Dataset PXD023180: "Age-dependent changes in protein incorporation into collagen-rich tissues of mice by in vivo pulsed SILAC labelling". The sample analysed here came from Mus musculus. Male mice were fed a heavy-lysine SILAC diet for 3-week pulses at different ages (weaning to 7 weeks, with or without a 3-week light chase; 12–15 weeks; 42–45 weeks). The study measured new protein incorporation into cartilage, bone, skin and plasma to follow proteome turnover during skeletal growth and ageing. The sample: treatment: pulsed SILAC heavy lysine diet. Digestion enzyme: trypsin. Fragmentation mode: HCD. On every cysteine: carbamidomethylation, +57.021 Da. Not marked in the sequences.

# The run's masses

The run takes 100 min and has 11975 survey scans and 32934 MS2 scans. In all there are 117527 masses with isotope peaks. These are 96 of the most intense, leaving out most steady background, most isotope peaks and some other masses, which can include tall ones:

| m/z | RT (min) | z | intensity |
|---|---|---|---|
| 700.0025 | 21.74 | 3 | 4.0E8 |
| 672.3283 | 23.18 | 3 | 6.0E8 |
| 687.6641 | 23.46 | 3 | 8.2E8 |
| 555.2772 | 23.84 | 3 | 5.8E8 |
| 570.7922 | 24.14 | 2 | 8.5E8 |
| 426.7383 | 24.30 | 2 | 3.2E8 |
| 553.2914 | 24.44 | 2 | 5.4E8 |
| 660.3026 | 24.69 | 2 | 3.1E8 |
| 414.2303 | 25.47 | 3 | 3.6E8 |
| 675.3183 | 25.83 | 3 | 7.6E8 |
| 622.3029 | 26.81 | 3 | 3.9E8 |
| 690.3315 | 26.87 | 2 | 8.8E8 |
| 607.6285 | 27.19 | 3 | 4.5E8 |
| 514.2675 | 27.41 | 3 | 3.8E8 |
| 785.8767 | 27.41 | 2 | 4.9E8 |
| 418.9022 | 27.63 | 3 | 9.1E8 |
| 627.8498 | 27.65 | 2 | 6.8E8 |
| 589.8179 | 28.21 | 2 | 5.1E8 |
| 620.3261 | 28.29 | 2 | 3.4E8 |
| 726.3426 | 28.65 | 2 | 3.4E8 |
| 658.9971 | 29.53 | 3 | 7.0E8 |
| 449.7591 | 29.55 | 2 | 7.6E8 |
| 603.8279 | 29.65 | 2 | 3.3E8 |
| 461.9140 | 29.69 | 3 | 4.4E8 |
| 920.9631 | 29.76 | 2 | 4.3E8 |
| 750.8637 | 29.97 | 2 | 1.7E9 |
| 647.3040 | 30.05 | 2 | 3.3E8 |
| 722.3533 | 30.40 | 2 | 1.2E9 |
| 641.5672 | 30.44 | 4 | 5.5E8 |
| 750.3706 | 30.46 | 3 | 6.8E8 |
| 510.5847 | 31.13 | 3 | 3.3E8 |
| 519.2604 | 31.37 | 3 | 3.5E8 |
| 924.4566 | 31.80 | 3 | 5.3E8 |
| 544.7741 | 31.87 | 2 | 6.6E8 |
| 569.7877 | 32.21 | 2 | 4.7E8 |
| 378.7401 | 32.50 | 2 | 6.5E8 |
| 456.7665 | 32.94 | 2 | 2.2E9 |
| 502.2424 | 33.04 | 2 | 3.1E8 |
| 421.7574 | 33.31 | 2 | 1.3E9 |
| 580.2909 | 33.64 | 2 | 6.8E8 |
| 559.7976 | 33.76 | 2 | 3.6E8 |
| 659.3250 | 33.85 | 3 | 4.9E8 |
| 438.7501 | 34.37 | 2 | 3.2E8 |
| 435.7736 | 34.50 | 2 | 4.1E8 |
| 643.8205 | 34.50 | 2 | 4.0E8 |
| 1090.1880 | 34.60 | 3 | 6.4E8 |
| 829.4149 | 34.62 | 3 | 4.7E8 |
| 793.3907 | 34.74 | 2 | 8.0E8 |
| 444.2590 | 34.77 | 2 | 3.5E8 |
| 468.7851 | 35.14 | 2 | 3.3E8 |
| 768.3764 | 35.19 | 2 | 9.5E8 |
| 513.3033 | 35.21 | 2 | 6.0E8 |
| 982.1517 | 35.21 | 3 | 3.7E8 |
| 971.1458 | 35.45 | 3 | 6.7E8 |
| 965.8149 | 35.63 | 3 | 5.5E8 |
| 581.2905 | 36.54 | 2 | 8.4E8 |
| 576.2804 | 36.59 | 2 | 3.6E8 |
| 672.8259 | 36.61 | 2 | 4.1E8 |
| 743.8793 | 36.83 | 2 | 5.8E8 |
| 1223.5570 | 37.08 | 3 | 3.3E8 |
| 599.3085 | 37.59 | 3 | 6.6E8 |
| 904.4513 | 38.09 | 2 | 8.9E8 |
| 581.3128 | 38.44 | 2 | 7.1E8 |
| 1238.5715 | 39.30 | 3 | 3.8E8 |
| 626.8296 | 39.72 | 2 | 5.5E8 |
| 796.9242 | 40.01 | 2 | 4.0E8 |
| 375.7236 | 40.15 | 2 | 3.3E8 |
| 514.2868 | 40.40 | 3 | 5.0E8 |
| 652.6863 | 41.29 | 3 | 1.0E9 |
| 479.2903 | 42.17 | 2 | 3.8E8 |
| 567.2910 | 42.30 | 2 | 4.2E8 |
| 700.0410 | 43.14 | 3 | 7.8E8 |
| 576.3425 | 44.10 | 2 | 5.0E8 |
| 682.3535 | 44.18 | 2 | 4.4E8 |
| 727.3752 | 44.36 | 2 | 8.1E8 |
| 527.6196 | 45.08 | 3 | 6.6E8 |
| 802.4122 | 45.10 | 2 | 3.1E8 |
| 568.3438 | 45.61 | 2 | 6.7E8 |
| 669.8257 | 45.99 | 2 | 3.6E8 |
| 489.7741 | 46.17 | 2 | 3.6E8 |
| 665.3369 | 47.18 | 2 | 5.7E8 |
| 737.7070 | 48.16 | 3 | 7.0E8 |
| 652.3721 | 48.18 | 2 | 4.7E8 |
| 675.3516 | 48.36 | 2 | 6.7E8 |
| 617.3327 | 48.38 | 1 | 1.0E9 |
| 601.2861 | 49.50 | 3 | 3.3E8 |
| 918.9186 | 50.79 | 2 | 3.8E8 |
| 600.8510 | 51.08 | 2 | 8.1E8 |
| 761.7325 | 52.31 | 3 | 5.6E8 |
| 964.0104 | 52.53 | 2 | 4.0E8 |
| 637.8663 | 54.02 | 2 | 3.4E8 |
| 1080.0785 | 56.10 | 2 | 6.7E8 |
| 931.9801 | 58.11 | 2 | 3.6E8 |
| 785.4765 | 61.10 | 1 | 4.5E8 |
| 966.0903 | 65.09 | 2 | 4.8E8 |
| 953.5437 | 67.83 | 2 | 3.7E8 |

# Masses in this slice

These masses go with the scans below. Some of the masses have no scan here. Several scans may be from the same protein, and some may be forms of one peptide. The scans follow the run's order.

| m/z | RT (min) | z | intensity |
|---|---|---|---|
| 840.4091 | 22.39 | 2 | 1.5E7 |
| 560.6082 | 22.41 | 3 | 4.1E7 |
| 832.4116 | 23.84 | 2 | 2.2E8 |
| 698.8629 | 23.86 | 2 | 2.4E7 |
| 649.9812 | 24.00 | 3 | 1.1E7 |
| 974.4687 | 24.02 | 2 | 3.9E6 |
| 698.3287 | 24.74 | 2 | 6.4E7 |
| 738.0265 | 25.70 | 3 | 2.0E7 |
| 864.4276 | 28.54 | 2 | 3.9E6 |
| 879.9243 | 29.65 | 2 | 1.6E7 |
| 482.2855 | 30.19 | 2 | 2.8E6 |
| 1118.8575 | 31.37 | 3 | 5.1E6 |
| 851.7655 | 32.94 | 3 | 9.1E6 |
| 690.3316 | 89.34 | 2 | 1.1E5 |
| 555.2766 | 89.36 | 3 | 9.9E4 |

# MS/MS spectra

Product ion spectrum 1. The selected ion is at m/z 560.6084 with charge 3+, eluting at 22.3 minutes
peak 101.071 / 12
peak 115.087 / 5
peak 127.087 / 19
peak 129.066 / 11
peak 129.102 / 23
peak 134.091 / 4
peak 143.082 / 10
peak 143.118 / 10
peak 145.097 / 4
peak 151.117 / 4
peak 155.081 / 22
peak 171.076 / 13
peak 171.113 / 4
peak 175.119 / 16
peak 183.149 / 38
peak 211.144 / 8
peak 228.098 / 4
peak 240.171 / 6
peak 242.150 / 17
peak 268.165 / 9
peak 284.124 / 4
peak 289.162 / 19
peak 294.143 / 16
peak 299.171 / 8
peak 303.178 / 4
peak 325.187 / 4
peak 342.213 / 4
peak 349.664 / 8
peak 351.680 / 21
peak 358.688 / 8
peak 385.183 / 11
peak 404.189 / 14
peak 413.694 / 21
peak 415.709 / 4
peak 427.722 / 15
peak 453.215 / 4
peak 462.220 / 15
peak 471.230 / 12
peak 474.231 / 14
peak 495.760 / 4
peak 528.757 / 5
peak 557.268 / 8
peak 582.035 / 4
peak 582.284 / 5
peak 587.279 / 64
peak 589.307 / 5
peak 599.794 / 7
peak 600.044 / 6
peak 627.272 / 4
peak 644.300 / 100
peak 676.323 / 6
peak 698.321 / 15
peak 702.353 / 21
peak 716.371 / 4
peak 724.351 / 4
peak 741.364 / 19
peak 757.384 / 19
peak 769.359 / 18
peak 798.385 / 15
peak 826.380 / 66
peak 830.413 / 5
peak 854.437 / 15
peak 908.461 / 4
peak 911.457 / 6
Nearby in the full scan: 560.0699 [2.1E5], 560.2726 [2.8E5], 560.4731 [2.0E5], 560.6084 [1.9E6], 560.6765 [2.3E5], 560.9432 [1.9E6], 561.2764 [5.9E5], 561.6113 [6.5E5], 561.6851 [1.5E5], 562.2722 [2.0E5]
Peak identities: a2 = 101.071; GP-CO internal = 127.087; b2 = 129.066; P[+15.9949]G-CO internal = 143.082; IG-CO internal = 143.118; GP internal = 155.081; P[+15.9949]G internal = 171.076; IG internal = 171.113; y1 = 175.119; PI-CO internal = 183.149; PI internal = 211.144; P[+15.9949]GG internal = 228.098; GPI internal = 268.165; GP[+15.9949]P[+15.9949] internal = 284.124; y5(2+) = 294.143; GPIG internal = 325.187; b8(2+) = 349.664; b9(2+) = 385.183; b10(2+) = 413.694; y8(2+) = 427.722; b11(2+) = 462.220; b5 = 471.230; y4 = 474.231; y5 = 587.279; y6-NH3 = 627.272; y6 = 644.300; b8 = 698.321; a9 = 741.364; y7 = 757.384; b9 = 769.359; a10 = 798.385; b10 = 826.380; y8 = 854.437; y9 = 911.457
Peptide: GARGEP[+15.9949]GGAGPIGP[+15.9949]P[+15.9949]GER
Confidence: moderate
Not ruled out: none

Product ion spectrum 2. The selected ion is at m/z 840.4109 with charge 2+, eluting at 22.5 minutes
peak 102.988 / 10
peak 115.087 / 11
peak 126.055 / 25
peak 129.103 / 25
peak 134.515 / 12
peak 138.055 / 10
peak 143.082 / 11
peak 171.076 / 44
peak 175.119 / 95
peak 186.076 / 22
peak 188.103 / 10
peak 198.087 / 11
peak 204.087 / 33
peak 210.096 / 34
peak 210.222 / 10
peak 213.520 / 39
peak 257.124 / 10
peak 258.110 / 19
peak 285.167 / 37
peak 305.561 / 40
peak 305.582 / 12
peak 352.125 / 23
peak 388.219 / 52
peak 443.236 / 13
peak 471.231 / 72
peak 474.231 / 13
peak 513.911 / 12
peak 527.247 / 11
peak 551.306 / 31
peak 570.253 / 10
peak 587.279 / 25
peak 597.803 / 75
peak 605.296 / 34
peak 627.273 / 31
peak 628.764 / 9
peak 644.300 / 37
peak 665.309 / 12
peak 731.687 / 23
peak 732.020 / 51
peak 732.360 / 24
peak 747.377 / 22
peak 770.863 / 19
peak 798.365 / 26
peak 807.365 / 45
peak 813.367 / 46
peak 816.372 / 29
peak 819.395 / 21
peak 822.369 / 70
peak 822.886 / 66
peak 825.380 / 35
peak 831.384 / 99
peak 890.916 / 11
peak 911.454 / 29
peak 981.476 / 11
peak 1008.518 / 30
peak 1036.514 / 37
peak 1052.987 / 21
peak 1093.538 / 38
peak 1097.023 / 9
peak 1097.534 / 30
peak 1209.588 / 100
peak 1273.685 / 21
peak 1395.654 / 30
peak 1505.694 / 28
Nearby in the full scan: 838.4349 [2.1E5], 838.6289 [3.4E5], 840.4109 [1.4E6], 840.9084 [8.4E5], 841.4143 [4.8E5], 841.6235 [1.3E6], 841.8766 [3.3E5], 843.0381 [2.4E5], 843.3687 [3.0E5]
Peak identities: y1 = 175.119; b3 = 285.167; a5 = 443.236; b5 = 471.231; y4 = 474.231; y5-NH3 = 570.253; y5 = 587.279; y13(2+) = 605.296; y6-NH3 = 627.273; y6 = 644.300; y9 = 911.454; a12 = 1008.518; b12 = 1036.514; b13 = 1093.538; y13 = 1209.588; y15 = 1395.654; b17 = 1505.694
Peptide: GARGEP[+15.9949]GGAGPIGP[+15.9949]P[+15.9949]GER
Confidence: very weak
Not ruled out: none

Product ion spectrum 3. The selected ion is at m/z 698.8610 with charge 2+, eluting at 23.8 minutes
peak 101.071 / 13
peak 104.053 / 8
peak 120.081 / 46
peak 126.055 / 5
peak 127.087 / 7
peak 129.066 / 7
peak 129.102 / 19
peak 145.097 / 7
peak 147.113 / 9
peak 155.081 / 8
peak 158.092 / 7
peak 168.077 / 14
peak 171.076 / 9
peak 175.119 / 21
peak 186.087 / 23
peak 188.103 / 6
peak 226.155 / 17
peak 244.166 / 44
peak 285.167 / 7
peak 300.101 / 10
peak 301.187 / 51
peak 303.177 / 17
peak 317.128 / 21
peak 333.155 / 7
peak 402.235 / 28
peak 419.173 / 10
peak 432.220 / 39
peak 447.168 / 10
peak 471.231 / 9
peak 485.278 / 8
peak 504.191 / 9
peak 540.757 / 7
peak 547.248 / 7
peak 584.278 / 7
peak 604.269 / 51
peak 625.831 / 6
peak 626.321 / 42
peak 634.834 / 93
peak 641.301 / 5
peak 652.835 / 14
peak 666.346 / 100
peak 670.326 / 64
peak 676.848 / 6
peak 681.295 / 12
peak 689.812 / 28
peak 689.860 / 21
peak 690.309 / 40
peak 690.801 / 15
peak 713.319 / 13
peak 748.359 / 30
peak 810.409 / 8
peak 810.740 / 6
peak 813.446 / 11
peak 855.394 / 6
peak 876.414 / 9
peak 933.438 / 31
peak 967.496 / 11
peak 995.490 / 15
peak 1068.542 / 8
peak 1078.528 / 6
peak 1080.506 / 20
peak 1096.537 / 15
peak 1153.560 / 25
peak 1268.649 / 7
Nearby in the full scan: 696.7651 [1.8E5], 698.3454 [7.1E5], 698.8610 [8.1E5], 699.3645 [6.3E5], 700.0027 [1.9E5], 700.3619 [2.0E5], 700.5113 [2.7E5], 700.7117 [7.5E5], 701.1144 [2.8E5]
Peak identities: a2 = 101.071; b2 = 129.066; y1-H2O = 129.102; y1 = 147.113; y2-H2O = 226.155; y2 = 244.166; y3 = 301.187; y4 = 402.235; y10(2+) = 485.278; b6 = 584.278; y13-H2O(2+) = 625.831; y13-NH3(2+) = 626.321; y13(2+) = 634.834; b7 = 641.301; prec-H2O(2+) = 689.860; y9 = 813.446; a11 = 967.496; b11 = 995.490; a12 = 1068.542; b12-H2O = 1078.528; b12 = 1096.537; b13 = 1153.560; y13 = 1268.649
Peptide: GAP[+15.9949]GERGPSGLTGPK
Confidence: moderate
Not ruled out: none

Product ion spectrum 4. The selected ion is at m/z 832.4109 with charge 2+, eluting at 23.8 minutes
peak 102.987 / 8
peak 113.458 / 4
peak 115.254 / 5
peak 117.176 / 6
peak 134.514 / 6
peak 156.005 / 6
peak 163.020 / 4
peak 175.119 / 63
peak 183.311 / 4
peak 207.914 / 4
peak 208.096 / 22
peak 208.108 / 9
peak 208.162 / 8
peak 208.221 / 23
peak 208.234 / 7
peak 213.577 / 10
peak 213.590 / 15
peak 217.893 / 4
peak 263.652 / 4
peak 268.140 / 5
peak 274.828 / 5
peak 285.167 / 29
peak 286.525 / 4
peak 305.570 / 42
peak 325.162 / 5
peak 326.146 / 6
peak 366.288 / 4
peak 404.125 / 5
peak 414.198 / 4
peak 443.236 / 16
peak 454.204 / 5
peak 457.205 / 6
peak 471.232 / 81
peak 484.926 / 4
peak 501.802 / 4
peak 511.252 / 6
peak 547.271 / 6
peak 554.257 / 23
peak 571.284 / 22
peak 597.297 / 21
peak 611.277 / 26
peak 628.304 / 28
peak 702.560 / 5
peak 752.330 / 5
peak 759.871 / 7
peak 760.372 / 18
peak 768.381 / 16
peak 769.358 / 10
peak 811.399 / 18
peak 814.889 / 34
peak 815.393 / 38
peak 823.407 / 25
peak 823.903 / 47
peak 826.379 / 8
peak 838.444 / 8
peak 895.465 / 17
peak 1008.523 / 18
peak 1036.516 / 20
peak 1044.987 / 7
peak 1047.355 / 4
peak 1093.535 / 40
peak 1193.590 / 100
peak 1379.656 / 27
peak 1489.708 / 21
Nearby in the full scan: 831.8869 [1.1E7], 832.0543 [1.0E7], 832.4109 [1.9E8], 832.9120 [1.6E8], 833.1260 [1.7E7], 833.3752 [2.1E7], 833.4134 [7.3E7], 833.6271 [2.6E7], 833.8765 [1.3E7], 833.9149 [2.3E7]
Peak identities: y1 = 175.119; b3-NH3 = 268.140; b3 = 285.167; b4-NH3 = 325.162; a5 = 443.236; b5-NH3 = 454.204; y4-NH3 = 457.205; b5 = 471.232; b13(2+) = 547.271; y5-NH3 = 554.257; y5 = 571.284; y13(2+) = 597.297; y6-NH3 = 611.277; y6 = 628.304; b9-NH3 = 752.330; y16-NH3(2+) = 759.871; y16(2+) = 768.381; b9 = 769.358; prec-H2O(2+) = 823.407; prec-NH3(2+) = 823.903; b10 = 826.379; y8 = 838.444; y9 = 895.465; a12 = 1008.523; b12 = 1036.516; b13 = 1093.535; y13 = 1193.590; y15 = 1379.656; b17 = 1489.708
Peptide: GARGEP[+15.9949]GGAGPIGPP[+15.9949]GER
Confidence: weak
Not ruled out: none

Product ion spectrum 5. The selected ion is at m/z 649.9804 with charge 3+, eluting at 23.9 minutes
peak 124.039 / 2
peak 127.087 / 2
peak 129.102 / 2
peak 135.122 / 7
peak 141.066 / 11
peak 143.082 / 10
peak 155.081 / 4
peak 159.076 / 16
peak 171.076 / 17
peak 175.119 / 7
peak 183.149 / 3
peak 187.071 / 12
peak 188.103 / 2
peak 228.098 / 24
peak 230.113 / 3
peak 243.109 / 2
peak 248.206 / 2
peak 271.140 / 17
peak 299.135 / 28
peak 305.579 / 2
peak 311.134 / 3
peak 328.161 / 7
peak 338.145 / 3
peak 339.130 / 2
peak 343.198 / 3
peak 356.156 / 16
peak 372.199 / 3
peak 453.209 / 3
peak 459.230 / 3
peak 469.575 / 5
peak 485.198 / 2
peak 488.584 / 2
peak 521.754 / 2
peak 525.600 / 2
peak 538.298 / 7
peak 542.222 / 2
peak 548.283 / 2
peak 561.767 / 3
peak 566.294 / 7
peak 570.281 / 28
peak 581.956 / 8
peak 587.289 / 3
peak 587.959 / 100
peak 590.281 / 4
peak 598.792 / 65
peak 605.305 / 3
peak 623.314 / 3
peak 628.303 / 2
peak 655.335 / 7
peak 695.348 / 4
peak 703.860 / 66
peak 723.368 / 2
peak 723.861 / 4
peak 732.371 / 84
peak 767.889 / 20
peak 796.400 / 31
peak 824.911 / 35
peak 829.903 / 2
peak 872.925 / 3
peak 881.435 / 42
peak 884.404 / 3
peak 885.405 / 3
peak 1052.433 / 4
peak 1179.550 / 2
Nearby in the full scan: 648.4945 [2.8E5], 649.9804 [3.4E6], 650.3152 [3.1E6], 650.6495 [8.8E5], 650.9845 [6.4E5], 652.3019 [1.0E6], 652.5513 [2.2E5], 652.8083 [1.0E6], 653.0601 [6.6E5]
Peak identities: GP-CO internal = 127.087; P[+15.9949]G-CO internal = 143.082; GP internal = 155.081; a2 = 159.076; P[+15.9949]G internal = 171.076; y1 = 175.119; b2 = 187.071; P[+15.9949]GG internal = 228.098; GGAG internal = 243.109; P[+15.9949]GGA internal = 299.135; b4-H2O = 339.130; AP[+15.9949]GN internal = 356.156; y7(2+) = 372.199; P[+15.9949]GGAGP internal = 453.209; y4 = 459.230; b6 = 485.198; y10(2+) = 521.754; b7 = 542.222; y11-NH3(2+) = 561.767; y11(2+) = 570.281; y6 = 587.289; y19(3+) = 587.959; y12-NH3(2+) = 590.281; y12(2+) = 598.792; y13(2+) = 655.335; y14-NH3(2+) = 695.348; y14(2+) = 703.860; y15-H2O(2+) = 723.368; y15-NH3(2+) = 723.861; y15(2+) = 732.371; y16(2+) = 767.889; y17(2+) = 796.400; y18(2+) = 824.911; y19-NH3(2+) = 872.925; y19(2+) = 881.435; y12-NH3 = 1179.550
Peptide: GEP[+15.9949]GGAGPIGPP[+15.9949]GERGAP[+15.9949]GNR
Confidence: moderate
Not ruled out: none

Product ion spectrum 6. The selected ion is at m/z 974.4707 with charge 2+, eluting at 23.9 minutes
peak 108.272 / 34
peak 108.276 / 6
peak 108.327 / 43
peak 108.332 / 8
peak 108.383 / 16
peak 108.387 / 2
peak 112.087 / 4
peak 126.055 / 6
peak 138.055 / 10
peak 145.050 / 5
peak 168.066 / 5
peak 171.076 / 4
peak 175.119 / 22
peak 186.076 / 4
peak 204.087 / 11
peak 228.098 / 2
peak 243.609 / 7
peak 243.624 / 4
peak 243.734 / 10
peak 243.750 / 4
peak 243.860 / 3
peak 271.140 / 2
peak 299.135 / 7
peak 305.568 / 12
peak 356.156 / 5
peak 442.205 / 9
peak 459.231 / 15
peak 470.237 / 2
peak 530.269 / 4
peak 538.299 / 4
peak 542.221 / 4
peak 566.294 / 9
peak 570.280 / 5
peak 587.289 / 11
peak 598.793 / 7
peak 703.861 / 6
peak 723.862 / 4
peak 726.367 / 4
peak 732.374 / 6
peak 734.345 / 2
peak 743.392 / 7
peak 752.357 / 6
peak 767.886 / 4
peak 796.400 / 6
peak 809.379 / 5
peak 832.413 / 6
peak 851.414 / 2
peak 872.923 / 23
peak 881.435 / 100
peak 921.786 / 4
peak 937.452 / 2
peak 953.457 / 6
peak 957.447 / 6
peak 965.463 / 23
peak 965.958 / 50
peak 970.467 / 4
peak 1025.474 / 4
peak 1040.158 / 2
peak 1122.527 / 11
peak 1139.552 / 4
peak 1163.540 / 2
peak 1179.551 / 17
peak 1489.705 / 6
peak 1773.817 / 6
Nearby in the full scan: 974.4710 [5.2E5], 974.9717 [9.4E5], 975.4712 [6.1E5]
Peak identities: imm(R-NH3) = 112.087; P[+15.9949]G internal = 171.076; y1 = 175.119; P[+15.9949]GG internal = 228.098; P[+15.9949]GGA internal = 299.135; AP[+15.9949]GN internal = 356.156; y4-NH3 = 442.205; y4 = 459.231; y5 = 530.269; b7 = 542.221; y11(2+) = 570.280; y6 = 587.289; y12(2+) = 598.793; y14(2+) = 703.861; y15-NH3(2+) = 723.862; y7-NH3 = 726.367; y15(2+) = 732.374; b9-H2O = 734.345; y7 = 743.392; b9 = 752.357; y16(2+) = 767.886; y17(2+) = 796.400; b10 = 809.379; y19-NH3(2+) = 872.923; y19(2+) = 881.435; y20-NH3(2+) = 937.452; prec-H2O(2+) = 965.463; prec-NH3(2+) = 965.958; y10-NH3 = 1025.474; y11-NH3 = 1122.527; y11 = 1139.552; y12-NH3 = 1179.551; b17 = 1489.705; b20 = 1773.817
Peptide: GEP[+15.9949]GGAGPIGPP[+15.9949]GERGAP[+15.9949]GNR
Confidence: moderate
Not ruled out: none

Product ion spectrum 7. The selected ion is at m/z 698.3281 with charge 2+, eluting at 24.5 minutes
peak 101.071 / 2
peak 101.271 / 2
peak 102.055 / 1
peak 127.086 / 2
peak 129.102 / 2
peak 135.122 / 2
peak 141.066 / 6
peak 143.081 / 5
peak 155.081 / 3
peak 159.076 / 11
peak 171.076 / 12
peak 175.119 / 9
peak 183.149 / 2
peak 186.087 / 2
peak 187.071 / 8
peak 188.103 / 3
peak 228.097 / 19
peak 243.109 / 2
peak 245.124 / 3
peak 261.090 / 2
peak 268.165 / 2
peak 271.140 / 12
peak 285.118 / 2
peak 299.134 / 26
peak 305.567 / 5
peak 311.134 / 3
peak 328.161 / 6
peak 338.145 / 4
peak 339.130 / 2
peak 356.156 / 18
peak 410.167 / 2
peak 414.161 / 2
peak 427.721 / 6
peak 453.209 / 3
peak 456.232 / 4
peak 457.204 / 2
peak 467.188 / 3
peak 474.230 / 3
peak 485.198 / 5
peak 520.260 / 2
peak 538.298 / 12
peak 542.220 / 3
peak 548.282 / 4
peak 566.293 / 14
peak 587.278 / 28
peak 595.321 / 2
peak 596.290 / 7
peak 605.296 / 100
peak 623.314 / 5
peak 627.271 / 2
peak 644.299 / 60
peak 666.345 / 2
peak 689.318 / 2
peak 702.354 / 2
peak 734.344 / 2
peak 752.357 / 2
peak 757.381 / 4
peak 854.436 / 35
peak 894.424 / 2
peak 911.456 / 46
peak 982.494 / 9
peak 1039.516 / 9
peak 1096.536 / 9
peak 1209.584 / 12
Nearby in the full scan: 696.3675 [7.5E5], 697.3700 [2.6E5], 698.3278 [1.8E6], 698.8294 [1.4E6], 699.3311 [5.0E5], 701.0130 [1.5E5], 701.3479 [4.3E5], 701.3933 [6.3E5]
Peak identities: imm(E) = 102.055; GP-CO internal = 127.086; P[+15.9949]G-CO internal = 143.081; GP internal = 155.081; a2 = 159.076; P[+15.9949]G internal = 171.076; y1 = 175.119; GGA internal = 186.087; b2 = 187.071; P[+15.9949]GG internal = 228.097; GGAG internal = 243.109; GPI internal = 268.165; P[+15.9949]GGA internal = 299.134; b4-H2O = 339.130; P[+15.9949]GGAG internal = 356.156; b5 = 414.161; y8(2+) = 427.721; P[+15.9949]GGAGP internal = 453.209; y9(2+) = 456.232; y4-NH3 = 457.204; b6-H2O = 467.188; y4 = 474.230; b6 = 485.198; y11(2+) = 520.260; b7 = 542.220; y5 = 587.278; y13-H2O(2+) = 596.290; y13(2+) = 605.296; y6-NH3 = 627.271; y6 = 644.299; prec-H2O(2+) = 689.318; b9-H2O = 734.344; b9 = 752.357; y7 = 757.381; y8 = 854.436; y9-NH3 = 894.424; y9 = 911.456; y10 = 982.494; y11 = 1039.516; y12 = 1096.536; y13 = 1209.584
Peptide: GEP[+15.9949]GGAGPIGP[+15.9949]P[+15.9949]GER
Confidence: moderate
Not ruled out: none

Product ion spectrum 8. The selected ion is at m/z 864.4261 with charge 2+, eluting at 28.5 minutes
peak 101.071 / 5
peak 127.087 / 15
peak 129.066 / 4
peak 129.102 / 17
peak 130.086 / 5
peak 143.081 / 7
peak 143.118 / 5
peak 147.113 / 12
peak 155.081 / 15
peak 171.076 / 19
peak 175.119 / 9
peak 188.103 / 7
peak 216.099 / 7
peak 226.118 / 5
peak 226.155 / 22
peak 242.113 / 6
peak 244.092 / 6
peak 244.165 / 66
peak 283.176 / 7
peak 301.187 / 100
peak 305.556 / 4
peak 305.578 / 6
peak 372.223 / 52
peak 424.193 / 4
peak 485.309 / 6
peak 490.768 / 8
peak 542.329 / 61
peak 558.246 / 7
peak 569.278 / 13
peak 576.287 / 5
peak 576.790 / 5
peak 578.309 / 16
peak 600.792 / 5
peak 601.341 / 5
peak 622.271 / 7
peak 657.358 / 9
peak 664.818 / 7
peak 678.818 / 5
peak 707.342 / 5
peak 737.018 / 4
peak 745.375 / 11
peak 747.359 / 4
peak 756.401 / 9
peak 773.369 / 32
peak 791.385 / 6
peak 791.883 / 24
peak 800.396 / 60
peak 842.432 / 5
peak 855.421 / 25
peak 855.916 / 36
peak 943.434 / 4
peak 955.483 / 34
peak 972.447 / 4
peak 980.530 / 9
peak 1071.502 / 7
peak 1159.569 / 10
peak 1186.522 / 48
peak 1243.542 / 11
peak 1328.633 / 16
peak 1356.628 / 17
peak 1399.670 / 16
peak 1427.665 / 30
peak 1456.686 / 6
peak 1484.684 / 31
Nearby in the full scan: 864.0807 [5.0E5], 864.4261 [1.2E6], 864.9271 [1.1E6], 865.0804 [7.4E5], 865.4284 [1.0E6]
Peak identities: a2 = 101.071; GP-CO internal = 127.087; b2 = 129.066; y1-H2O = 129.102; y1-NH3 = 130.086; P[+15.9949]G-CO internal = 143.081; y1 = 147.113; GP internal = 155.081; P[+15.9949]G internal = 171.076; QD-CO internal = 216.099; AGP internal = 226.118; y2-H2O = 226.155; b3 = 242.113; QD internal = 244.092; y2 = 244.165; y3-H2O = 283.176; y3 = 301.187; y4 = 372.223; y5 = 485.309; y6 = 542.329; b6 = 569.278; b13(2+) = 622.271; y7 = 657.358; b14(2+) = 678.818; a8 = 745.375; b8 = 773.369; y16-NH3(2+) = 791.883; y16(2+) = 800.396; y9 = 842.432; prec-H2O(2+) = 855.421; prec-NH3(2+) = 855.916; b10 = 943.434; y10 = 955.483; b11 = 1071.502; y12 = 1159.569; b12 = 1186.522; b13 = 1243.542; a14 = 1328.633; b14 = 1356.628; a15 = 1399.670; b15 = 1427.665; a16 = 1456.686; b16 = 1484.684
Peptide: GAP[+15.9949]GNRGFP[+15.9949]GQDGLAGPK
Confidence: moderate
Not ruled out: none

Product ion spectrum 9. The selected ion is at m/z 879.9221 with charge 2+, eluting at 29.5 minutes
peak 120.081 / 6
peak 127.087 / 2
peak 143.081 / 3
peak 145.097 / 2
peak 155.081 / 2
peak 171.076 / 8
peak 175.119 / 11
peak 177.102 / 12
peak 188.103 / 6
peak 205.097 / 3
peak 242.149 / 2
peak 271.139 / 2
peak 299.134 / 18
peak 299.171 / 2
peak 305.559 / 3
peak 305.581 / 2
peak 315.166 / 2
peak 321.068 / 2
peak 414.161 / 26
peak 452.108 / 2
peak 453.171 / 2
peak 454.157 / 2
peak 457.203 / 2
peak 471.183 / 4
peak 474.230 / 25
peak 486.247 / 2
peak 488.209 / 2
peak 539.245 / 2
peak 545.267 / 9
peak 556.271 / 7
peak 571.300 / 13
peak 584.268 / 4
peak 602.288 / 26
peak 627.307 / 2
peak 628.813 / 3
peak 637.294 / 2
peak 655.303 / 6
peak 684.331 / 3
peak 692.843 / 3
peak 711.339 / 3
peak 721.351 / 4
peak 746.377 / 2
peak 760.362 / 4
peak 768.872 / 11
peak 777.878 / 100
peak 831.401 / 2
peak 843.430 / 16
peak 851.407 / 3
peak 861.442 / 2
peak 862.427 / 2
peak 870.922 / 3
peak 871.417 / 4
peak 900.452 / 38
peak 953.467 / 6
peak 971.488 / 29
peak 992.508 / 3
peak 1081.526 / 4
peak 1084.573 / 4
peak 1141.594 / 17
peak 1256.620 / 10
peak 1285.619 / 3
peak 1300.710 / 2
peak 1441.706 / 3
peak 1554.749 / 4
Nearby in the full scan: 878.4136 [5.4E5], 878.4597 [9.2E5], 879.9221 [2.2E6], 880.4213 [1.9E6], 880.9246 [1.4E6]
Peak identities: imm(F) = 120.081; P[+15.9949]G-CO internal = 143.081; P[+15.9949]G internal = 171.076; y1 = 175.119; a2 = 177.102; b2 = 205.097; P[+15.9949]K internal = 242.149; P[+15.9949]GQ internal = 299.134; GP[+15.9949]K internal = 299.171; P[+15.9949]GQD internal = 414.161; y4-NH3 = 457.203; P[+15.9949]GQDG internal = 471.183; y4 = 474.230; y10(2+) = 486.247; y5 = 545.267; y12(2+) = 571.300; P[+15.9949]GQDGL internal = 584.268; y6 = 602.288; y13(2+) = 628.813; y14-NH3(2+) = 684.331; y14(2+) = 692.843; y15(2+) = 721.351; y16-H2O(2+) = 768.872; y16(2+) = 777.878; y8 = 843.430; y17(2+) = 851.407; prec-H2O(2+) = 870.922; prec-NH3(2+) = 871.417; y9 = 900.452; y10 = 971.488; y11 = 1084.573; y12 = 1141.594; y13 = 1256.620; b14 = 1285.619; y15 = 1441.706; y16 = 1554.749
Peptide: GFP[+15.9949]GQDGLAGP[+15.9949]KGAP[+15.9949]GER
Confidence: moderate
Not ruled out: none

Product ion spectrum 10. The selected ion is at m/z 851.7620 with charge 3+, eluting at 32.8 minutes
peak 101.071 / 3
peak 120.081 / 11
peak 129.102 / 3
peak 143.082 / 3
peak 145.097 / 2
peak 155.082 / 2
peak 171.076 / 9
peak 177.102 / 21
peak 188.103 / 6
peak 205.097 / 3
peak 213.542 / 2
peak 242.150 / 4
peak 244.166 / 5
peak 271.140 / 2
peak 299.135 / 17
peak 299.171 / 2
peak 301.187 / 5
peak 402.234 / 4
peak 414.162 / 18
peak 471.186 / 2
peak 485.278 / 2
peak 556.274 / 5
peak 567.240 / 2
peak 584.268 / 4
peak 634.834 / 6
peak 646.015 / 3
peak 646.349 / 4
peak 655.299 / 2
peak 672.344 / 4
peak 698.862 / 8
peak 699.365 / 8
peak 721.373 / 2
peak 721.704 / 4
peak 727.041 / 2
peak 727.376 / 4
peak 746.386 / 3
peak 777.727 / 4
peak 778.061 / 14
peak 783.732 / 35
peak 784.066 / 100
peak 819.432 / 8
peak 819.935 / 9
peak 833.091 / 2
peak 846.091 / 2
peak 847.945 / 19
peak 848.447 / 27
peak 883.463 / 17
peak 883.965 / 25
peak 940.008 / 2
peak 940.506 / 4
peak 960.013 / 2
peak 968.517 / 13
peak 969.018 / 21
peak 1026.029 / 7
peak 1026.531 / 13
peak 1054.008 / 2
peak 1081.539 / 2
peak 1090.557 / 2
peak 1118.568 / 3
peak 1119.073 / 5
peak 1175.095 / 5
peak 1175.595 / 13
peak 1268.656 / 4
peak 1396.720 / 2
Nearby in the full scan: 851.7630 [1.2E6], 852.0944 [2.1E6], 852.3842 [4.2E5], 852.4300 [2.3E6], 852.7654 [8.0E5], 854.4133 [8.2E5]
Peak identities: imm(Q) = 101.071; imm(F) = 120.081; y1-H2O = 129.102; a2 = 177.102; b2 = 205.097; GLA internal = 242.150; y2 = 244.166; P[+15.9949]GQ internal = 299.135; GP[+15.9949]K internal = 299.171; y3 = 301.187; y4 = 402.234; P[+15.9949]GQD internal = 414.162; P[+15.9949]GQDG internal = 471.186; y10(2+) = 485.278; P[+15.9949]GQDGL internal = 584.268; y13(2+) = 634.834; y15(2+) = 698.862; y15(2+) isotope = 699.365; y25(3+) = 783.732; y17(2+) = 819.432; y17(2+) isotope = 819.935; prec-NH3(3+) = 846.091; y18(2+) = 847.945; y18(2+) isotope = 848.447; y19(2+) = 883.463; y19(2+) isotope = 883.965; y20(2+) = 940.008; y20(2+) isotope = 940.506; y21(2+) = 968.517; y21(2+) isotope = 969.018; y22(2+) = 1026.029; y22(2+) isotope = 1026.531; y23-NH3(2+) = 1081.539; y24(2+) = 1118.568; y24(2+) isotope = 1119.073; y25(2+) = 1175.095; y25(2+) isotope = 1175.595; y13 = 1268.656; y15 = 1396.720
Peptide: GFP[+15.9949]GQDGLAGP[+15.9949]KGAP[+15.9949]GERGPSGLTGPK
Confidence: moderate
Not ruled out: none

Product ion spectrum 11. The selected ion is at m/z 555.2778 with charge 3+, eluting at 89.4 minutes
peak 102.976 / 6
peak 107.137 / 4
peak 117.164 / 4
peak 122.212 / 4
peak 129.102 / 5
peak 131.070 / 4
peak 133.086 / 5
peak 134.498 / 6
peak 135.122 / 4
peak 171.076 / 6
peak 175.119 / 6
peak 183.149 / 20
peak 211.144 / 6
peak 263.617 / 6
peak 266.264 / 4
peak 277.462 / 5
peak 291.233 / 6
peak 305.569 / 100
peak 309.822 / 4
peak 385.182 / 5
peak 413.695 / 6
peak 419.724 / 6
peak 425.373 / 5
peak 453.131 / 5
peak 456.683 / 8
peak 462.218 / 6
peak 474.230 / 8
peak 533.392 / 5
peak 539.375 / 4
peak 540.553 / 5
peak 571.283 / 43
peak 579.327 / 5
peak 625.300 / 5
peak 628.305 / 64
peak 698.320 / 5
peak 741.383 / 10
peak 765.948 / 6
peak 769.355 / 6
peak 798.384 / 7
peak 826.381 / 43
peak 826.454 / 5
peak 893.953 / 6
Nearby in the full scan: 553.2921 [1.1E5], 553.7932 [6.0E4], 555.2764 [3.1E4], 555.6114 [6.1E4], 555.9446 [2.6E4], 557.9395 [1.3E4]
Peak identities: P[+15.9949]G internal = 171.076; y1 = 175.119; PI-CO internal = 183.149; PI internal = 211.144; b9(2+) = 385.182; b10(2+) = 413.695; y8(2+) = 419.724; b11(2+) = 462.218; y4 = 474.230; y5 = 571.283; y6 = 628.305; b8 = 698.320; y7 = 741.383; b9 = 769.355; a10 = 798.384; b10 = 826.381
Peptide: GARGEP[+15.9949]GGAGPIGPP[+15.9949]GER
Confidence: very weak
Not ruled out: none

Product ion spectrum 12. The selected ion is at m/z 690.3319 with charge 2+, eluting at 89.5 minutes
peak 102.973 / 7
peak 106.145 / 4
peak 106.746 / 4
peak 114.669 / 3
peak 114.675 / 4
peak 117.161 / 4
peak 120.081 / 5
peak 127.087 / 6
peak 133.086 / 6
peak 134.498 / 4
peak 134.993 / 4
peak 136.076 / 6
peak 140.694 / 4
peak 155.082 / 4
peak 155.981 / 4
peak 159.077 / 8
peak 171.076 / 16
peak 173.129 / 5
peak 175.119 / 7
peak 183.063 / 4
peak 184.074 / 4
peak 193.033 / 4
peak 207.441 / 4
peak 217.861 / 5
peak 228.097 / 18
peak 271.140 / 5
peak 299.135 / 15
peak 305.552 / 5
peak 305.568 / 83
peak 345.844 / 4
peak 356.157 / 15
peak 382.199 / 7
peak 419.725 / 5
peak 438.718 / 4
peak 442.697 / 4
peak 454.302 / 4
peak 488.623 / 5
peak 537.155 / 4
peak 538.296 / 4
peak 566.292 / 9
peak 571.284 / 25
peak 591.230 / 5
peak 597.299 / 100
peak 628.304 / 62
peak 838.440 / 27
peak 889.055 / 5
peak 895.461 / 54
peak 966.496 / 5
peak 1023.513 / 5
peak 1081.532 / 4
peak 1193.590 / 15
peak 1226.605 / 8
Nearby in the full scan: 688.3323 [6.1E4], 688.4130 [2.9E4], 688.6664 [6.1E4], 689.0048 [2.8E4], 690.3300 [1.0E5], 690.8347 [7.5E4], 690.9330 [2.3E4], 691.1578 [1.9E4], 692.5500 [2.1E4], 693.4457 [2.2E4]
Peak identities: GP-CO internal = 127.087; GP internal = 155.082; a2 = 159.077; P[+15.9949]G internal = 171.076; y1 = 175.119; P[+15.9949]GG internal = 228.097; P[+15.9949]GGA internal = 299.135; P[+15.9949]GGAG internal = 356.157; y8(2+) = 419.725; y5 = 571.284; y13(2+) = 597.299; y6 = 628.304; y8 = 838.440; y9 = 895.461; y10 = 966.496; y11 = 1023.513; y13 = 1193.590
Peptide: GEP[+15.9949]GGAGPIGPP[+15.9949]GER
Confidence: moderate
Not ruled out: none

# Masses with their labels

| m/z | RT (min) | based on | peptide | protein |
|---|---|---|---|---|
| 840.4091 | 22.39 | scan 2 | GARGEP[+15.9949]GGAGPIGP[+15.9949]P[+15.9949]GER (only a guess) | Col2a1, if the peptide is right |
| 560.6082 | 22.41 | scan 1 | GARGEP[+15.9949]GGAGPIGP[+15.9949]P[+15.9949]GER (uncertain) | Col2a1, if the peptide is right |
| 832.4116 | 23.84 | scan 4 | GARGEP[+15.9949]GGAGPIGPP[+15.9949]GER (only a guess) | Col2a1, if the peptide is right |
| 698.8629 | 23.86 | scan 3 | GAP[+15.9949]GERGPSGLTGPK (uncertain) | Col2a1, if the peptide is right |
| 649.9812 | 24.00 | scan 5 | GEP[+15.9949]GGAGPIGPP[+15.9949]GERGAP[+15.9949]GNR (uncertain) | Col2a1, if the peptide is right |
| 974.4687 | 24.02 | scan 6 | GEP[+15.9949]GGAGPIGPP[+15.9949]GERGAP[+15.9949]GNR (uncertain) | Col2a1, if the peptide is right |
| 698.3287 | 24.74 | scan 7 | GEP[+15.9949]GGAGPIGP[+15.9949]P[+15.9949]GER (uncertain) | Col2a1, if the peptide is right |
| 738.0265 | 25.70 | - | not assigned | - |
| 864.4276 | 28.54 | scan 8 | GAP[+15.9949]GNRGFP[+15.9949]GQDGLAGPK (uncertain) | Col2a1, if the peptide is right |
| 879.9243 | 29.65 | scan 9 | GFP[+15.9949]GQDGLAGP[+15.9949]KGAP[+15.9949]GER (uncertain) | Col2a1, if the peptide is right |
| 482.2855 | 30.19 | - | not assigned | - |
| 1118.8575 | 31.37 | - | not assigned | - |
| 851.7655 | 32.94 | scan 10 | GFP[+15.9949]GQDGLAGP[+15.9949]KGAP[+15.9949]GERGPSGLTGPK (uncertain) | Col2a1, if the peptide is right |
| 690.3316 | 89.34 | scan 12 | GEP[+15.9949]GGAGPIGPP[+15.9949]GER (uncertain) | Col2a1, if the peptide is right |
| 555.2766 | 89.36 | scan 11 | GARGEP[+15.9949]GGAGPIGPP[+15.9949]GER (only a guess) | Col2a1, if the peptide is right |